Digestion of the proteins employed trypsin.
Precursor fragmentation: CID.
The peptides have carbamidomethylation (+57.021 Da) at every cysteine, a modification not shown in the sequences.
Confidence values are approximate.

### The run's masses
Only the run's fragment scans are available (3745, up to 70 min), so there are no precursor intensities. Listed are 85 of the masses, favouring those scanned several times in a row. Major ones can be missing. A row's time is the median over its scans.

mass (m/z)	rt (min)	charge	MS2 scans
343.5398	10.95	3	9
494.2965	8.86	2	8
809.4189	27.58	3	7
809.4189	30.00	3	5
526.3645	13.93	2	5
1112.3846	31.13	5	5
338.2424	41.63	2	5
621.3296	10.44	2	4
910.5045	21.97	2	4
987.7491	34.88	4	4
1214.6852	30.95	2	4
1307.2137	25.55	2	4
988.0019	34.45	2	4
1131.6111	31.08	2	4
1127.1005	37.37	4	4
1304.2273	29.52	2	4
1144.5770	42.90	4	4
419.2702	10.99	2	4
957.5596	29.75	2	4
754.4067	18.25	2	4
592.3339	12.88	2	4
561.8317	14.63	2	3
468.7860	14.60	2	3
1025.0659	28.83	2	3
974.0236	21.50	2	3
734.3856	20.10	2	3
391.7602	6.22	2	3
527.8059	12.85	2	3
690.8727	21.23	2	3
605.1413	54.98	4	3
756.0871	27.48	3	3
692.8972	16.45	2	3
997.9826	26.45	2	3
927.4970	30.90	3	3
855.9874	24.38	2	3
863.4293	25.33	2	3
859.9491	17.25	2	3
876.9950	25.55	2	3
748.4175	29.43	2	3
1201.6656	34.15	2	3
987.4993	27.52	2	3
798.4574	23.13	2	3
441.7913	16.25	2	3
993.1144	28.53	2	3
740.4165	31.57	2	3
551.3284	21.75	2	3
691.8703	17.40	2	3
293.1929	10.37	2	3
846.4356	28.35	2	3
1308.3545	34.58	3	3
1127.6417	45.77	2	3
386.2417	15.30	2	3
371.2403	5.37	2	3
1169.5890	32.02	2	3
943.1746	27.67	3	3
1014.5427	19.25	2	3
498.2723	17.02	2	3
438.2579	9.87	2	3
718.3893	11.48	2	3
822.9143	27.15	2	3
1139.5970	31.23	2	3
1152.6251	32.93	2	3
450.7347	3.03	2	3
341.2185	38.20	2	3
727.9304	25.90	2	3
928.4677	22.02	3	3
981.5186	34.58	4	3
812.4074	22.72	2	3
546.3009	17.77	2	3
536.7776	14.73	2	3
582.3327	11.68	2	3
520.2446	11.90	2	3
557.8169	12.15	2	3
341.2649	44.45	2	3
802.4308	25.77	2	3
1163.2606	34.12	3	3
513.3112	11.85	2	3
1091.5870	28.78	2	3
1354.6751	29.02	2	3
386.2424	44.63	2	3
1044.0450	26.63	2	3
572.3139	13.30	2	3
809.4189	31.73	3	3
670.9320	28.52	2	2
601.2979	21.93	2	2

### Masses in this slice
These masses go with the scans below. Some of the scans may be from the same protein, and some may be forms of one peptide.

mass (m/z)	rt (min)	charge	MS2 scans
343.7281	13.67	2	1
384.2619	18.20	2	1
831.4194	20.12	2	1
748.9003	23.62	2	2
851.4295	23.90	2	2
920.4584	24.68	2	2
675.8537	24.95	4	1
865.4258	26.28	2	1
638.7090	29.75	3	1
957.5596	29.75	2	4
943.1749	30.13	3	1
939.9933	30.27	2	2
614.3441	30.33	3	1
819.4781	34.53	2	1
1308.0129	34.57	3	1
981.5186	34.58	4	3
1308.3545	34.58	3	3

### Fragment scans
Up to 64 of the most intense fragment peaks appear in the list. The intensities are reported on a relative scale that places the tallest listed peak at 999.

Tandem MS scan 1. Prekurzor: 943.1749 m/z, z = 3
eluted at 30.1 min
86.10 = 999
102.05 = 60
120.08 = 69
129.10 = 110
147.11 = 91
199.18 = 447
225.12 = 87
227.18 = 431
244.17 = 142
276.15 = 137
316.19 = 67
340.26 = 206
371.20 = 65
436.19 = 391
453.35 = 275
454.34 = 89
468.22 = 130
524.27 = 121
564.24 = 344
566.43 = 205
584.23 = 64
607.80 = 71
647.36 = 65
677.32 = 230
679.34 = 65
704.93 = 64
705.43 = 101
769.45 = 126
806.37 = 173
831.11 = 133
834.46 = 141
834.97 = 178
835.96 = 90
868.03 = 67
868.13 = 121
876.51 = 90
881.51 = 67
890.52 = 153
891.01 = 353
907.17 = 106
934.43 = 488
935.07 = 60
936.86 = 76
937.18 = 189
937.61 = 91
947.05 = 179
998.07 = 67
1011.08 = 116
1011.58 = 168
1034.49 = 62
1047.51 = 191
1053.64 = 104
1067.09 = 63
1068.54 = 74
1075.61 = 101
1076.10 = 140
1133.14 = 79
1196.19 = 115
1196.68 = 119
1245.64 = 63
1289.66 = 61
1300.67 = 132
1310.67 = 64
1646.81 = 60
Suggested sequence: LLLLLQDKDKEVEELLQEIQCEK isolated at M+1
Probability: 90%
From: Outer dense fiber protein 2 (ODF2, A0A3Q2H439)
Fragment annotation:
- immonium L/I, 86.10
- y1-H2O, 129.10
- y1, 147.11
- a2, 199.18
- b2, 227.18
- y2, 276.15
- b3, 340.26
- int LQE, 371.20
- y3, 436.19
- b4, 453.35
- y8(2+), 524.27
- y4, 564.24
- b5, 566.43
- y5, 677.32
- b12(2+), 704.93
- b12(2+)+i, 705.43
- b13(2+), 769.45
- y6, 806.37
- b15-H2O(2+), 881.51
- b15(2+), 890.52
- y7, 934.43
- p-H2O(3+), 936.86
- p-NH3(3+), 937.18
- b8, 937.61
- b16(2+), 947.05
- b17(2+), 1011.08
- b17(2+)+i, 1011.58
- y8, 1047.51
- b18-NH3(2+), 1067.09
- b18(2+), 1075.61
- b20(2+), 1196.19
- y10, 1289.66
- y21(2+), 1300.67
- y13, 1646.81

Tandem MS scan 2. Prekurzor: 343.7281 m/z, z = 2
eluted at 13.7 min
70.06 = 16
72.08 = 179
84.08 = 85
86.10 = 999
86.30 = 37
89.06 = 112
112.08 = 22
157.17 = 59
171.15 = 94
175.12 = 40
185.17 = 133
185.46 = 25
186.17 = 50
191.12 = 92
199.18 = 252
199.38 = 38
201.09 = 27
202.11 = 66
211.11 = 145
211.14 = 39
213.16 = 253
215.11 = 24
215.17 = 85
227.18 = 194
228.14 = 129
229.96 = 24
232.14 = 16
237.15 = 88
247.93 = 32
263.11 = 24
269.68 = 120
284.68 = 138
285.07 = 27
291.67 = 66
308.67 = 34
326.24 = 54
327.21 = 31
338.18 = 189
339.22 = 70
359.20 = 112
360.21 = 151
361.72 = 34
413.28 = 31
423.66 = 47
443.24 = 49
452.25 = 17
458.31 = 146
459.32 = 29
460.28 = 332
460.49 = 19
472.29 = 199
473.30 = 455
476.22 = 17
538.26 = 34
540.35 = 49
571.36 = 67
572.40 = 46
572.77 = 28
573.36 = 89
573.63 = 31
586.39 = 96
Suggested sequence: LLIAGSI
Probability: 15%
Not ruled out: LLLAGSL 15%; LLLAGSI 15%; IILAGSL 15%
The sequence fits with Ile and with Leu.
From: E2F transcription factor 3 (E2F3, A0A3Q2KPA3), if the peptide is right
Fragment annotation (best match):
- immonium L/I, 86.10
- a2, 199.18
- b2, 227.18
- y5, 460.28
- y6, 573.36

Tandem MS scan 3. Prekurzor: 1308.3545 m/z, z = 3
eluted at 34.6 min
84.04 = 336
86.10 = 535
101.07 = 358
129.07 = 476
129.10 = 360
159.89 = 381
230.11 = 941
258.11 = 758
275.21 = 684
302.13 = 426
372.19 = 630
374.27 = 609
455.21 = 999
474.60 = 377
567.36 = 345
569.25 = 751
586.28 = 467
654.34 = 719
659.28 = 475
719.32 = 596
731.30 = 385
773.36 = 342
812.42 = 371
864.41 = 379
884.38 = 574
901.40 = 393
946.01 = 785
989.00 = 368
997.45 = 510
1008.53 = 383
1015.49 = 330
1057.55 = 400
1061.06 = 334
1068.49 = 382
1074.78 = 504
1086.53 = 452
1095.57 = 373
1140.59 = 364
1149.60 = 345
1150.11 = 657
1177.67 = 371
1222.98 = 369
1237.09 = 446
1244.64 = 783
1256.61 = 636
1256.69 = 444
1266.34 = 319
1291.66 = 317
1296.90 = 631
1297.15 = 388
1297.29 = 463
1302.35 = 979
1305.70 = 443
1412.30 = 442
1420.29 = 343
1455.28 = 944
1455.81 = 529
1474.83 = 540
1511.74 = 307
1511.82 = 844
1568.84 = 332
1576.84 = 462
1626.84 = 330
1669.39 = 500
Suggested sequence: QELTNWEIAQTVLVALHSSSPTQEVMEEATLIVKK
Probability: 90%
Fragment annotation:
- immonium E-H2O, 84.04
- immonium L/I, 86.10
- a1, 101.07
- y1-H2O, 129.10
- a2, 230.11
- b2, 258.11
- y2, 275.21
- int EAT, 302.13
- y3, 374.27
- b4-NH3, 455.21
- b5-NH3, 569.25
- b5, 586.28
- b7-NH3, 884.38
- b7, 901.40
- y18(2+), 989.00
- b8-NH3, 997.45
- b18-H2O(2+), 1008.53
- y19(2+), 1057.55
- b19(2+), 1061.06
- b9-NH3, 1068.49
- b20-H2O(2+), 1095.57
- y21-H2O(2+), 1140.59
- y21(2+), 1149.60
- y21(2+)+i, 1150.11
- p-H2O(3+), 1302.35
- y27(2+), 1455.28
- b27(2+), 1511.74
- y28(2+), 1511.82
- y30(2+), 1669.39

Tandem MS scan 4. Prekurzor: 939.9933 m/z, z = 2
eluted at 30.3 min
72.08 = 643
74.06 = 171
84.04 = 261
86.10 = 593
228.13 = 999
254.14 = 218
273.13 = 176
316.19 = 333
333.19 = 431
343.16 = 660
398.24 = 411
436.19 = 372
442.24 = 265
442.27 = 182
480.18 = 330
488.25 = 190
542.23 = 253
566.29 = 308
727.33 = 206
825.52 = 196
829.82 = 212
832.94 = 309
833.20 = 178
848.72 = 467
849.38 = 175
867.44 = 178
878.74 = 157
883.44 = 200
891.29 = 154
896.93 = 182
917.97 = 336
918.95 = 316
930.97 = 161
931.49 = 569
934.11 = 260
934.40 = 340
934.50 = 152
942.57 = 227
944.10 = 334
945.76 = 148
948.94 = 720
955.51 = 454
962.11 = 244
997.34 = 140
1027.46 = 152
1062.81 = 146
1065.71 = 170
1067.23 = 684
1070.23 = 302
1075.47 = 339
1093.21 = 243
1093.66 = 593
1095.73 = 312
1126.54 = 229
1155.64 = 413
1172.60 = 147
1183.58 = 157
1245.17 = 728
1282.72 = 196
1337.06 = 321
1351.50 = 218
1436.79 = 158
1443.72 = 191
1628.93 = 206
Suggested sequence: VDVQLVVVQLAETNWK + a potassium ion in place of a proton (+37.956 Da) (site open)
Probability: 30%
Fragment annotation:
- immonium V, 72.08
- immonium T, 74.06
- immonium Q-NH3, 84.04
- immonium L/I, 86.10
- y2, 333.19
- int DVQ, 343.16
- b4, 442.24
- int QLAE[Cation:K], 480.18
- y14(2+), 832.94
- p-H2O(2+), 930.97
- p-NH3(2+), 931.49
- y8, 1027.46
- b10, 1093.66
- y9, 1126.54

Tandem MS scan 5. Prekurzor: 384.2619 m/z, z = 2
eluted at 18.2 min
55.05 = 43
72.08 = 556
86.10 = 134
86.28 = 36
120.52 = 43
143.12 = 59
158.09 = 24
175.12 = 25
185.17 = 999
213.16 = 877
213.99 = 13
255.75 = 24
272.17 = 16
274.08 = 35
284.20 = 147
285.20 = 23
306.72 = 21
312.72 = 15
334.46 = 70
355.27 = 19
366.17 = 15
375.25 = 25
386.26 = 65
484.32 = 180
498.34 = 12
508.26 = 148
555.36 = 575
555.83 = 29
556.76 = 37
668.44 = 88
Suggested sequence: VLAVPLR
Probability: 35%
Not ruled out: VLAVLPR 35%; VLALPVR 5%
The fragments do not clearly separate these candidates.
From: H1.7 linker histone, pseudo (A0A9L0T5M4), if the peptide is right
Fragment annotation (best match):
- immonium V, 72.08
- immonium L/I, 86.10
- y1-NH3, 158.09
- a2, 185.17
- b2, 213.16
- b3, 284.20
- y4, 484.32
- y5, 555.36
- y6, 668.44

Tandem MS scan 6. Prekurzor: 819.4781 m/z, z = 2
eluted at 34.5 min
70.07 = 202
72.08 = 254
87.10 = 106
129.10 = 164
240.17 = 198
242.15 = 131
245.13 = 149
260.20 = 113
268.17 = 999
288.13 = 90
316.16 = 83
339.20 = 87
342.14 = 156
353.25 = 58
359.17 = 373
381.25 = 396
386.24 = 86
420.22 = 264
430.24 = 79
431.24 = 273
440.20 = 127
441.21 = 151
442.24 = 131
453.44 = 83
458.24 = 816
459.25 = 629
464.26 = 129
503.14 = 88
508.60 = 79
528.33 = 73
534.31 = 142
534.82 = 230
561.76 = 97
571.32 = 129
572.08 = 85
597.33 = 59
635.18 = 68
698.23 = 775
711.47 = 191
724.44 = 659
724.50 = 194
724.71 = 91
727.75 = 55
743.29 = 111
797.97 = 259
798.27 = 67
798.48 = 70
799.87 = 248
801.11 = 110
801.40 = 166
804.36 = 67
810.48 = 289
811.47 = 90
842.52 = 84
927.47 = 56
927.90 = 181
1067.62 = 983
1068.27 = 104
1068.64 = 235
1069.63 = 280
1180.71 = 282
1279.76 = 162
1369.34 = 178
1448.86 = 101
Suggested sequence: [Carbamyl]-FPAVLPQMPLQLIK
Probability: 85%
Fragment annotation:
- immonium P, 70.07
- immonium V, 72.08
- y1-H2O, 129.10
- y2, 260.20
- int PAV, 268.17
- b2, 288.13
- int LPQ, 339.20
- b3, 359.17
- int PAVL, 381.25
- a4, 430.24
- b4, 458.24
- y9(2+), 534.31
- b5, 571.32
- y6, 711.47
- y13(2+), 724.44
- p-H2O(2+), 810.48
- y7, 842.52
- b8, 927.47
- y9, 1067.62
- y10, 1180.71
- y11, 1279.76

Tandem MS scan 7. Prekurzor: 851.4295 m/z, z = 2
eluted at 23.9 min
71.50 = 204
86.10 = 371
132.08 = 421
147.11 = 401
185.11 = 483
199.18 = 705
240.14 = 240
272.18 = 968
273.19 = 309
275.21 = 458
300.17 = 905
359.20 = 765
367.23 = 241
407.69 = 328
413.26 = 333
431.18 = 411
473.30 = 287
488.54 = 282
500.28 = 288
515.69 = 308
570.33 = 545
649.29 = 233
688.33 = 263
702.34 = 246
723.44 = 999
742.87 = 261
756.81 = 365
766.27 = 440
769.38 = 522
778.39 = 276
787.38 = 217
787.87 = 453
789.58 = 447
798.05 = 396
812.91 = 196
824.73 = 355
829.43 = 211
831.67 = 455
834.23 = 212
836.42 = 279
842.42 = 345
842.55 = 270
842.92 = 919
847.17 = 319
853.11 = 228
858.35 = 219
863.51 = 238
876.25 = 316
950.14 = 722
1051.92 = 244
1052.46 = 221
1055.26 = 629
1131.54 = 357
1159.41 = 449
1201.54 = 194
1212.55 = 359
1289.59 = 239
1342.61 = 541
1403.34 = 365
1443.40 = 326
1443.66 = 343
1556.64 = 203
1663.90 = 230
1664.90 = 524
Suggested sequence: none found

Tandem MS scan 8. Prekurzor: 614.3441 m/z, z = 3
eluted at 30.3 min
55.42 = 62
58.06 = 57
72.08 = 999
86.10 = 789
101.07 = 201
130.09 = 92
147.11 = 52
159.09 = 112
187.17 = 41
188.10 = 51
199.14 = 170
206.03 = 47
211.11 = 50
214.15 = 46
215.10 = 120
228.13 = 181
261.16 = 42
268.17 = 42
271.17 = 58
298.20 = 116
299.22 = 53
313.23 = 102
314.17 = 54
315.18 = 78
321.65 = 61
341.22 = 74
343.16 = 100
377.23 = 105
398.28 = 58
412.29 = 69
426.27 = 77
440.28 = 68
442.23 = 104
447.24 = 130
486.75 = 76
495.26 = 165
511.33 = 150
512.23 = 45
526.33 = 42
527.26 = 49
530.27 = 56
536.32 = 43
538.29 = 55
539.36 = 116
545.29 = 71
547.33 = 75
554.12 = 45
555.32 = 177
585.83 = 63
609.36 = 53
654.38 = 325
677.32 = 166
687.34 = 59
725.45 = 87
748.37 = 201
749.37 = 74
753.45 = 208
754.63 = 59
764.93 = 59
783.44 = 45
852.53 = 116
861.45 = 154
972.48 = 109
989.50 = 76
Suggested sequence: VDVQLVVVQLAETNWK
Probability: 99%
Fragment annotation:
- immonium V, 72.08
- immonium L/I, 86.10
- y1-NH3, 130.09
- y1, 147.11
- immonium W, 159.09
- int VV, 199.14
- b2, 215.10
- int VQ, 228.13
- b3, 314.17
- y2-H2O, 315.18
- int VQL, 341.22
- int DVQ, 343.16
- b4, 442.23
- y3, 447.24
- y8-NH3(2+), 486.75
- y8(2+), 495.26
- y4-H2O, 530.27
- b5-NH3, 538.29
- b5, 555.32
- b6, 654.38
- y5, 677.32
- a7, 725.45
- y6, 748.37
- b7, 753.45
- b8, 852.53
- y7, 861.45
- y8-NH3, 972.48
- y8, 989.50

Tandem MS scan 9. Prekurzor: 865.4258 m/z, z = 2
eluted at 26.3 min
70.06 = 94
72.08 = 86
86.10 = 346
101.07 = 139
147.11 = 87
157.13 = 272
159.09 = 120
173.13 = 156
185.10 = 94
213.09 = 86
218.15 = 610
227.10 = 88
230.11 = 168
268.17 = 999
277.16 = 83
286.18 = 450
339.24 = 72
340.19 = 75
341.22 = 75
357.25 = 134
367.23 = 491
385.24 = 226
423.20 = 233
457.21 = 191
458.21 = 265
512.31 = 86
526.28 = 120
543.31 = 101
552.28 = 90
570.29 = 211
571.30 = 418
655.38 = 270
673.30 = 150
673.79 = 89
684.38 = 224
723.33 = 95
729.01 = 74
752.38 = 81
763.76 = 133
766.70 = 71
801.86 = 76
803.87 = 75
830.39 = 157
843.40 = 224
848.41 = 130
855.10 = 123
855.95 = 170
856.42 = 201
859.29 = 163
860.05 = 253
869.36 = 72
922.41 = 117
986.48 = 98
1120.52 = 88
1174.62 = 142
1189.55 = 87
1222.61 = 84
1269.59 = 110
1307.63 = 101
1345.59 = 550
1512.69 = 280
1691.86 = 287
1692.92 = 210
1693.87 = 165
Suggested sequence: no confident match

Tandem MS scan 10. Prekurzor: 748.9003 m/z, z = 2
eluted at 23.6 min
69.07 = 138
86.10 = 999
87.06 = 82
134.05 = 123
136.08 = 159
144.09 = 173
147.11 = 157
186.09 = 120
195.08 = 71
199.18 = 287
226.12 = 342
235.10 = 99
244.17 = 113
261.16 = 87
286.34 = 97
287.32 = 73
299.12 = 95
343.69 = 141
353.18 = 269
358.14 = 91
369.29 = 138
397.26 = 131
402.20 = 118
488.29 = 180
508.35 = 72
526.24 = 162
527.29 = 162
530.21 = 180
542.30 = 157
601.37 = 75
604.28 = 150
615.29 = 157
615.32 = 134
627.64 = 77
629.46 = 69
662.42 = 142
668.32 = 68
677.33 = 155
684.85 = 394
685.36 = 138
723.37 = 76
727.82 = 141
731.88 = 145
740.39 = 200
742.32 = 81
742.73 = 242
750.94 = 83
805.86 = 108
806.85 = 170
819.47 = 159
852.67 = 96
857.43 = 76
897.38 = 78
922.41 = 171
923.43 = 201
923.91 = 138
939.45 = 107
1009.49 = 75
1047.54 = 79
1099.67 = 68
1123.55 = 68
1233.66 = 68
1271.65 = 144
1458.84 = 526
Suggested sequence: ILGQEVAFININK with a potassium ion in place of a proton (+37.956 Da) (unlocalised)
Probability: 60%
Fragment annotation:
- immonium L/I, 86.10
- y1, 147.11
- a2, 199.18
- y2, 261.16
- y4, 488.29
- y5, 601.37
- p-NH3(2+), 740.39
- y7, 819.47
- b9, 1009.49
- b10, 1123.55

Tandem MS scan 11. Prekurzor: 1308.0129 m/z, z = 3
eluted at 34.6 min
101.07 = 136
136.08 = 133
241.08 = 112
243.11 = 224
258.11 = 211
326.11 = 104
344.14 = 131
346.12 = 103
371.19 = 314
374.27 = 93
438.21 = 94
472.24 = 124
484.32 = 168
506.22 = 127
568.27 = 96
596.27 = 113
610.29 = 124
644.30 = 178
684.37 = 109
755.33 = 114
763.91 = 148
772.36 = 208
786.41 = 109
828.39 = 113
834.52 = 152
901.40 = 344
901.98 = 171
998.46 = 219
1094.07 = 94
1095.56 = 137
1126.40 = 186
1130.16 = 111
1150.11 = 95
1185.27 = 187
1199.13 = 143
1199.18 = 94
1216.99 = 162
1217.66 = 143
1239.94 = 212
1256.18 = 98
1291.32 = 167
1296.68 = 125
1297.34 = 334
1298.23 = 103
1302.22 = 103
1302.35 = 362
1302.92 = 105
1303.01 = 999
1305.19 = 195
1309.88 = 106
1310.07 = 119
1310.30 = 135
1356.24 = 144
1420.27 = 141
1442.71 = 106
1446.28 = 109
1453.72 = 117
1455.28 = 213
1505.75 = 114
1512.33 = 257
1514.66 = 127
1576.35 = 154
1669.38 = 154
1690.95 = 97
Suggested sequence: [Gln->pyro-Glu]-QELTNW[Oxidation]EIAQTVLVALHSSSPTQEVMEEATLIVKK
Probability: 50%
Not ruled out: [Gln->pyro-Glu]-QELTNWEIAQTVLVALHSSSPTQEVM[Oxidation]EEATLIVKK 10%
The fragments leave the site open.
Fragment annotation (best match):
- immonium Q, 101.07
- b2, 241.08
- y3, 374.27
- y16(2+), 901.98
- b20-NH3(2+), 1095.56
- y22(2+), 1199.13
- y24-NH3(2+), 1296.68
- p-NH3(3+), 1302.35
- y24(2+), 1305.19
- y27-H2O(2+), 1446.28
- y27(2+), 1455.28
- y29(2+), 1576.35

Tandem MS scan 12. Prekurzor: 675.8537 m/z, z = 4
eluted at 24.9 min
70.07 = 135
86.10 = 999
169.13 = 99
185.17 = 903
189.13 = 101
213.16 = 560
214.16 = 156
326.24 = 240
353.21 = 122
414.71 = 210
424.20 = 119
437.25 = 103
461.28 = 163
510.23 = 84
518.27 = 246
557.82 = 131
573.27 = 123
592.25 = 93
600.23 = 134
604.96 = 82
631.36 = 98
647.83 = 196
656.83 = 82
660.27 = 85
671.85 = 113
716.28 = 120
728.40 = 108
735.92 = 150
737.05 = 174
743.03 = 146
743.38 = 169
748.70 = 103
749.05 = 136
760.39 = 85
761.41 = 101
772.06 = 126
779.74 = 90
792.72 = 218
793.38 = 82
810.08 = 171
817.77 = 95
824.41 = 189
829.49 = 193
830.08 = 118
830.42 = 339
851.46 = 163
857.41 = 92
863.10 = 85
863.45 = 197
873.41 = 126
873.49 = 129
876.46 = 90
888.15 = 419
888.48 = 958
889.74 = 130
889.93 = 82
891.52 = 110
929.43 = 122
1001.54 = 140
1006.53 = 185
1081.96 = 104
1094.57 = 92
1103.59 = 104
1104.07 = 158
Suggested sequence: IVLMPVHTDADIDKIQLEIQAGSR and a potassium ion in place of a proton (+37.956 Da), position not fixed by the fragments
Probability: 90%
Fragment annotation:
- immonium P, 70.07
- immonium L/I, 86.10
- a2, 185.17
- b2, 213.16
- b3, 326.24
- y8(2+), 437.25
- y5, 518.27
- y10(2+), 557.82
- y6, 631.36
- y13(2+), 735.92
- y7-NH3, 743.38
- y20(3+), 748.70
- y7, 760.39
- y22(3+), 830.08
- y22(3+)+i, 830.42
- y23(3+), 863.10
- y8, 873.49
- b8, 891.52
- y9, 1001.54
- b9, 1006.53

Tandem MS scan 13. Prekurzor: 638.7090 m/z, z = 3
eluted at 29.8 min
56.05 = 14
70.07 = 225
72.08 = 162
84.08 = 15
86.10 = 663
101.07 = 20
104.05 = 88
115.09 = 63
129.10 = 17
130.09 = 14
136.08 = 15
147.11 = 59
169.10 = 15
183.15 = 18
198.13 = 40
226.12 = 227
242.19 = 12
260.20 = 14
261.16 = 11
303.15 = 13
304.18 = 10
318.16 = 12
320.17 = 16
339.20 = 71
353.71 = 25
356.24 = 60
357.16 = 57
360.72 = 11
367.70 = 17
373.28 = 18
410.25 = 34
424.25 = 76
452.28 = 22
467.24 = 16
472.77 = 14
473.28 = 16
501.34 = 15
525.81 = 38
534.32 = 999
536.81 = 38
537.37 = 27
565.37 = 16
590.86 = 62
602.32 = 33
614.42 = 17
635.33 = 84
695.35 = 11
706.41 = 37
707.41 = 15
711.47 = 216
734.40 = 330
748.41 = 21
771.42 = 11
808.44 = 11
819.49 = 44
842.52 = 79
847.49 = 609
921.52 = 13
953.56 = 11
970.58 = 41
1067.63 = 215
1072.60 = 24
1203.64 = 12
Relative to scan 6, this peptide measures about 276.16 Da heavier. Shared peaks include that scan's y2, y6, y7, y9 and y9(2+). Moved by the same mass: scan 6's b3 to 635.33 (b5 here), b4 to 734.40 (b6 here), b5 to 847.49 (b7 here), b8 to 1203.64 (b10 here).
Suggested sequence: YRFPAVLPQMPLQLIK
Probability: 99%
Fragment annotation:
- immonium P, 70.07
- immonium V, 72.08
- immonium K-NH3, 84.08
- immonium L/I, 86.10
- immonium Q, 101.07
- immonium M, 104.05
- y1-H2O, 129.10
- y1-NH3, 130.09
- immonium Y, 136.08
- y1, 147.11
- int PA, 169.10
- int PQ, 226.12
- y2-H2O, 242.19
- y2, 260.20
- b2-NH3, 303.15
- int RF, 304.18
- b5(2+), 318.16
- b2, 320.17
- int LPQ, 339.20
- y6(2+), 356.24
- int PQM, 357.16
- b6(2+), 367.70
- y3, 373.28
- b7(2+), 424.25
- int PLQL, 452.28
- b3, 467.24
- b8(2+), 472.77
- y4, 501.34
- y9-NH3(2+), 525.81
- y9(2+), 534.32
- b9(2+), 536.81
- int PLQLI, 565.37
- y10(2+), 590.86
- b10(2+), 602.32
- y5, 614.42
- b5, 635.33
- y6, 711.47
- b6, 734.40
- b13(2+), 771.42
- a7, 819.49
- y7, 842.52
- b7, 847.49
- y8-NH3, 953.56
- y8, 970.58
- y9, 1067.63
- b9, 1072.60
- b10, 1203.64

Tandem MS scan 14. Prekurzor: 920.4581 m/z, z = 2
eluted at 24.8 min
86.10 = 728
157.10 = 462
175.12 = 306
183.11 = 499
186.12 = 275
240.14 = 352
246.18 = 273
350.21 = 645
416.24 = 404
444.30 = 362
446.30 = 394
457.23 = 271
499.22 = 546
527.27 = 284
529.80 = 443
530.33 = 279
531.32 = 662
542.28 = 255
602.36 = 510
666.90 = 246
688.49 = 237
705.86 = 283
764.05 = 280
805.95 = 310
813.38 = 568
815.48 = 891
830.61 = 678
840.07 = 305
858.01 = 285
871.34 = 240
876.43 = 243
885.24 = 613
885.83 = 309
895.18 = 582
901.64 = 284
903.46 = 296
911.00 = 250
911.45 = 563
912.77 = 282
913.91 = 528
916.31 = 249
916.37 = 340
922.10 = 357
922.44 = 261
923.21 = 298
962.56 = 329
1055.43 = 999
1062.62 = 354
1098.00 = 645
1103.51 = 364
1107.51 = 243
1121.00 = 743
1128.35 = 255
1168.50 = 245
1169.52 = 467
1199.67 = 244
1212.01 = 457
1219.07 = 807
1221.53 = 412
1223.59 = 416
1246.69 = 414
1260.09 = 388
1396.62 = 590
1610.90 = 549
Suggested sequence: no reliable match

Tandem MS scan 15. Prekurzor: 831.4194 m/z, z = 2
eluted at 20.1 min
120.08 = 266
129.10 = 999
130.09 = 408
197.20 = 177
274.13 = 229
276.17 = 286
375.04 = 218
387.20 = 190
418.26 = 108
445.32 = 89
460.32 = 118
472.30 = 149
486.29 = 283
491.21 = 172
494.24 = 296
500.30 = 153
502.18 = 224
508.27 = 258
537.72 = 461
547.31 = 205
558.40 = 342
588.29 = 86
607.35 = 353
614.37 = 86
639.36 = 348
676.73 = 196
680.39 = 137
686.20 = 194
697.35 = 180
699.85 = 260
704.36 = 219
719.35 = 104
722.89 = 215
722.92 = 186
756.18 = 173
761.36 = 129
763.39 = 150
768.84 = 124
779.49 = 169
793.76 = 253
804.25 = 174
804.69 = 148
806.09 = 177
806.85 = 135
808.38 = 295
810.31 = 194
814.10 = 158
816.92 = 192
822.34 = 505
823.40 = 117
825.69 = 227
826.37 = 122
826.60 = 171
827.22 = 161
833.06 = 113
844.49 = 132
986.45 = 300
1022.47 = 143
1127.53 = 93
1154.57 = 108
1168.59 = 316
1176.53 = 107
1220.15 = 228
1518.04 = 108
Suggested sequence: MSFKPVYSDVPIEK plus a sodium ion in place of a proton (+21.982 Da), site not determined
Probability: 35%
Fragment annotation:
- immonium F, 120.08
- y1-H2O, 129.10
- y1-NH3, 130.09
- b4, 494.24
- y4, 508.27
- y5, 607.35
- y6-H2O, 704.36
- b10, 1154.57
- y10, 1168.59

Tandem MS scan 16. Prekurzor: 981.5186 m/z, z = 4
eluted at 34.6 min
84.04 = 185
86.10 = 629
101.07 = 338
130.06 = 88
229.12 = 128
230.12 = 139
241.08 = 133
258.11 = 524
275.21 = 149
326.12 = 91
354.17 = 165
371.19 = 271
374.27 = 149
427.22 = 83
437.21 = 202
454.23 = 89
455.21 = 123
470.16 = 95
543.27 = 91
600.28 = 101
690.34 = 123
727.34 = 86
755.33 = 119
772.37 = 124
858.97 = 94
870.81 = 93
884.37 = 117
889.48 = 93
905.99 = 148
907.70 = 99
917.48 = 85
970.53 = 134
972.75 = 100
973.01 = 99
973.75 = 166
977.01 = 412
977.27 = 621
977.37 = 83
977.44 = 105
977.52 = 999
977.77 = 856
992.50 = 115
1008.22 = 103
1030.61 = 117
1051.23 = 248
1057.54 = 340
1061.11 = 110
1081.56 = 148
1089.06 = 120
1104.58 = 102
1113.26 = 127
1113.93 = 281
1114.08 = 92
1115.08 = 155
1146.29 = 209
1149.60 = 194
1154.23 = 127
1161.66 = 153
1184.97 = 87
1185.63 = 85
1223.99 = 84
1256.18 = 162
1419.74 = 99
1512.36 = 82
Same neutral mass as scan 3, at another charge and at about the same time. Recurring here: scan 3's b2, y2, y3, y19(2+) and y21(2+).
Suggested sequence: QELTNWEIAQTVLVALHSSSPTQEVMEEATLIVKK
Probability: 90%
Fragment annotation:
- immonium E-H2O, 84.04
- immonium L/I, 86.10
- a1, 101.07
- a2, 230.12
- b2-NH3, 241.08
- b2, 258.11
- y2, 275.21
- b3-NH3, 354.17
- b3, 371.19
- y3, 374.27
- b4-H2O, 454.23
- b4-NH3, 455.21
- b6-NH3, 755.33
- b6, 772.37
- b7-NH3, 884.37
- y27(3+), 970.53
- p-H2O(4+), 977.01
- p-NH3(4+), 977.27
- p-NH3(4+)+i, 977.52
- p-NH3(4+)+2i, 977.77
- y28(3+), 1008.22
- y9, 1030.61
- y29(3+), 1051.23
- y19(2+), 1057.54
- b20(2+), 1104.58
- y30(3+), 1113.26
- y20(2+), 1114.08
- y21(2+), 1149.60
- y10, 1161.66
- y32(3+), 1184.97
- y26(2+), 1419.74

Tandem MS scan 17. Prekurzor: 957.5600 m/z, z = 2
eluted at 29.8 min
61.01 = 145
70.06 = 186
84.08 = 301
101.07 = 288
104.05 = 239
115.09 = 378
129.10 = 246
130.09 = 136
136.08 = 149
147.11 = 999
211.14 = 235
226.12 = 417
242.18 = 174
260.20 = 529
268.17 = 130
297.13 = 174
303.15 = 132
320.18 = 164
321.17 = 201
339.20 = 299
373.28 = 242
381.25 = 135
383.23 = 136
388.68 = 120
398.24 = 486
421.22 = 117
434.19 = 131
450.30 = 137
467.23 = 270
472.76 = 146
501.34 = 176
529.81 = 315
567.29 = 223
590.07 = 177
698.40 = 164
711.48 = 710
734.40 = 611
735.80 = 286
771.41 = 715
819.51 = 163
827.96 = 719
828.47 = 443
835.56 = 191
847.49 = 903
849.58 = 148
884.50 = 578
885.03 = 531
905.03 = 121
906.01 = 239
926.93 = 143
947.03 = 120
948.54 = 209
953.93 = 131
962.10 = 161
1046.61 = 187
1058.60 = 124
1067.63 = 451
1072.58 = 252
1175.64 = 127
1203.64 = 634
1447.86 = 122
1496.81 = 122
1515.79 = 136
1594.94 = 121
Same neutral mass as scan 13, in a different charge state and at about the same time. The peaks in common include scan 13's b10, b13(2+), y1, y2, y3, y4, y6 and y9.
Suggested sequence: YRFPAVLPQMPLQLIK
Probability: 99%
Fragment annotation:
- immonium P, 70.06
- immonium K-NH3, 84.08
- immonium Q, 101.07
- immonium M, 104.05
- y1-H2O, 129.10
- y1-NH3, 130.09
- immonium Y, 136.08
- y1, 147.11
- int PQ, 226.12
- y2, 260.20
- int PAV, 268.17
- b2-NH3, 303.15
- b2, 320.18
- int LPQ, 339.20
- y3, 373.28
- b3, 467.23
- y4, 501.34
- int PQMPL, 567.29
- b12-H2O(2+), 698.40
- y6, 711.48
- b6, 734.40
- b13(2+), 771.41
- b14(2+), 827.96
- b7, 847.49
- b15(2+), 884.50
- p-H2O(2+), 948.54
- y9, 1067.63
- b9, 1072.58
- a10, 1175.64
- b10, 1203.64
- y13, 1447.86
- y14, 1594.94

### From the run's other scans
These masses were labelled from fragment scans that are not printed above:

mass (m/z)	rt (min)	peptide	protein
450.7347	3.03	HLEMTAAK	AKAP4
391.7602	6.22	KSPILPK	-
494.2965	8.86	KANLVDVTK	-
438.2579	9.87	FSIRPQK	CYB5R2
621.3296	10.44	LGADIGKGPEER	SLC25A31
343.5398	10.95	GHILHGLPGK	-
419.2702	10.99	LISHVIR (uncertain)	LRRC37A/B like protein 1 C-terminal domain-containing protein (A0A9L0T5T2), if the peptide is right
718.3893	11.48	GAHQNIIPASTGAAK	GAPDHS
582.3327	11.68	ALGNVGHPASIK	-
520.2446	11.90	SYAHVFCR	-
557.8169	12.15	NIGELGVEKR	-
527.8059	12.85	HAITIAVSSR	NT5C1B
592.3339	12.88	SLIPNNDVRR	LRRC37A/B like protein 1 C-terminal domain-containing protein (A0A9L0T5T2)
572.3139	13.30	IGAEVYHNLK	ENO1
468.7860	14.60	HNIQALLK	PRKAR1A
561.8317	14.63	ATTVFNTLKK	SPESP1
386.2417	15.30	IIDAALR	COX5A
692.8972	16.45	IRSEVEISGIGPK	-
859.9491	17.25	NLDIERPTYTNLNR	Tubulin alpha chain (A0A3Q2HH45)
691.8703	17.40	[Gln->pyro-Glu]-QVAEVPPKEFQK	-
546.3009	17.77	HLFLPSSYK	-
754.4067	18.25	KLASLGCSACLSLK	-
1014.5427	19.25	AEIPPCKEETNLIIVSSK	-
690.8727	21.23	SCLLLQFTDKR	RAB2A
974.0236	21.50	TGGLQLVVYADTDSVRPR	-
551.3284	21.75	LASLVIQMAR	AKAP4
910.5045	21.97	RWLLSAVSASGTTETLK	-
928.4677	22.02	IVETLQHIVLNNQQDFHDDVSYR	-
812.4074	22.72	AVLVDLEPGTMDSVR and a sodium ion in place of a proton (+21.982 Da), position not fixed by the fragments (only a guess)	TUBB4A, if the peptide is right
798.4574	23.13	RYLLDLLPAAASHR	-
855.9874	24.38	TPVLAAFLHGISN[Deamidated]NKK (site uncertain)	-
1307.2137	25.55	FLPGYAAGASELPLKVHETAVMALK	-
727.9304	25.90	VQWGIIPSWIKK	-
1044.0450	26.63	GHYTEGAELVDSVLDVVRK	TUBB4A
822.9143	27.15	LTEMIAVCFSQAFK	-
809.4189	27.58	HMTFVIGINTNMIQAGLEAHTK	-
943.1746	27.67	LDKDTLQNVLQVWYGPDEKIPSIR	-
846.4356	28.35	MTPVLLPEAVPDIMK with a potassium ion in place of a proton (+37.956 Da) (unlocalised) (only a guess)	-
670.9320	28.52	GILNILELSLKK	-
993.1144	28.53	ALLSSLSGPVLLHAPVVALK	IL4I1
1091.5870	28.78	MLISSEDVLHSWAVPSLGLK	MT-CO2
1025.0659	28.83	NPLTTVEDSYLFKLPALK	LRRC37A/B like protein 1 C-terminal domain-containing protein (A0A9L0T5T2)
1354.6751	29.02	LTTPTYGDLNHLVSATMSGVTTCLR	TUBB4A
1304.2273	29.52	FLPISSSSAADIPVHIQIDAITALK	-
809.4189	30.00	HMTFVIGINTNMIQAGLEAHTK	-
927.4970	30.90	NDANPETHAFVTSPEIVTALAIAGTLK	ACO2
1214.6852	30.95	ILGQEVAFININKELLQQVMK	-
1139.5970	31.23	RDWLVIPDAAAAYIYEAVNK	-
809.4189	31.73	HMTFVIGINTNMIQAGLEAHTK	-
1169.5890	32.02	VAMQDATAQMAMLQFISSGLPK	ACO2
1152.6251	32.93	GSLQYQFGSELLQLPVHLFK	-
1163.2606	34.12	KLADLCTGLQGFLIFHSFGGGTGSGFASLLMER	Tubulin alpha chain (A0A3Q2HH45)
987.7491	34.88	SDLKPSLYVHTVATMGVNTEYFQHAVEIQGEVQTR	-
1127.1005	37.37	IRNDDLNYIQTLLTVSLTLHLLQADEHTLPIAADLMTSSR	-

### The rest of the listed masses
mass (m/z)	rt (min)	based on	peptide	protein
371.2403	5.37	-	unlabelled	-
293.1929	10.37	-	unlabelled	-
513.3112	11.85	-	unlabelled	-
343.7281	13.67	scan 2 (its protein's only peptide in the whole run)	LLIAGSI (only a guess)	E2F3, if the peptide is right (rests on one peptide)
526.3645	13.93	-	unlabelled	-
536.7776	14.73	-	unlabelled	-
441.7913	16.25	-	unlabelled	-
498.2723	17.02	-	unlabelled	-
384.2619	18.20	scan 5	VLAVPLR (only a guess)	H1.7 linker histone, pseudo (A0A9L0T5M4), if the peptide is right
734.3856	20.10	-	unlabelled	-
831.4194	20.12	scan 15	MSFKPVYSDVPIEK and a sodium ion in place of a proton (+21.982 Da), position not fixed by the fragments (only a guess)	-
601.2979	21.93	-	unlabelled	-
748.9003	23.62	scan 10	ILGQEVAFININK with a potassium ion in place of a proton (+37.956 Da) (unlocalised) (uncertain)	-
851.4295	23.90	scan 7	unlabelled	-
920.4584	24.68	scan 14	unlabelled	-
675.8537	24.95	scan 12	IVLMPVHTDADIDKIQLEIQAGSR + a potassium ion in place of a proton (+37.956 Da) (site open)	-
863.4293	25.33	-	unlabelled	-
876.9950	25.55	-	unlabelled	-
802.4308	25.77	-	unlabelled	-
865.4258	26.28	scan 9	unlabelled	-
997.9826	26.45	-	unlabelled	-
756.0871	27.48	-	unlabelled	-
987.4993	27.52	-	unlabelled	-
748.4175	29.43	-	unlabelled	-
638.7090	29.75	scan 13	YRFPAVLPQMPLQLIK	-
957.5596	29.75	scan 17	YRFPAVLPQMPLQLIK	-
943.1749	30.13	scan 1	LLLLLQDKDKEVEELLQEIQCEK isolated at M+1	ODF2
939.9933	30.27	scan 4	VDVQLVVVQLAETNWK and a potassium ion in place of a proton (+37.956 Da), position not fixed by the fragments (only a guess)	-
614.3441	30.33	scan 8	VDVQLVVVQLAETNWK	-
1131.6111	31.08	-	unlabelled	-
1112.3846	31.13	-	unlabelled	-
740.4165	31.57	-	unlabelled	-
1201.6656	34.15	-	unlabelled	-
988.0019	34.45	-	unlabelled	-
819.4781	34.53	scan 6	[Carbamyl]-FPAVLPQMPLQLIK	-
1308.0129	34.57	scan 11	[Gln->pyro-Glu]-QELTNW[Oxidation]EIAQTVLVALHSSSPTQEVMEEATLIVKK (only a guess)	-
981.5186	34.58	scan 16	QELTNWEIAQTVLVALHSSSPTQEVMEEATLIVKK	-
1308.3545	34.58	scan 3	QELTNWEIAQTVLVALHSSSPTQEVMEEATLIVKK	-
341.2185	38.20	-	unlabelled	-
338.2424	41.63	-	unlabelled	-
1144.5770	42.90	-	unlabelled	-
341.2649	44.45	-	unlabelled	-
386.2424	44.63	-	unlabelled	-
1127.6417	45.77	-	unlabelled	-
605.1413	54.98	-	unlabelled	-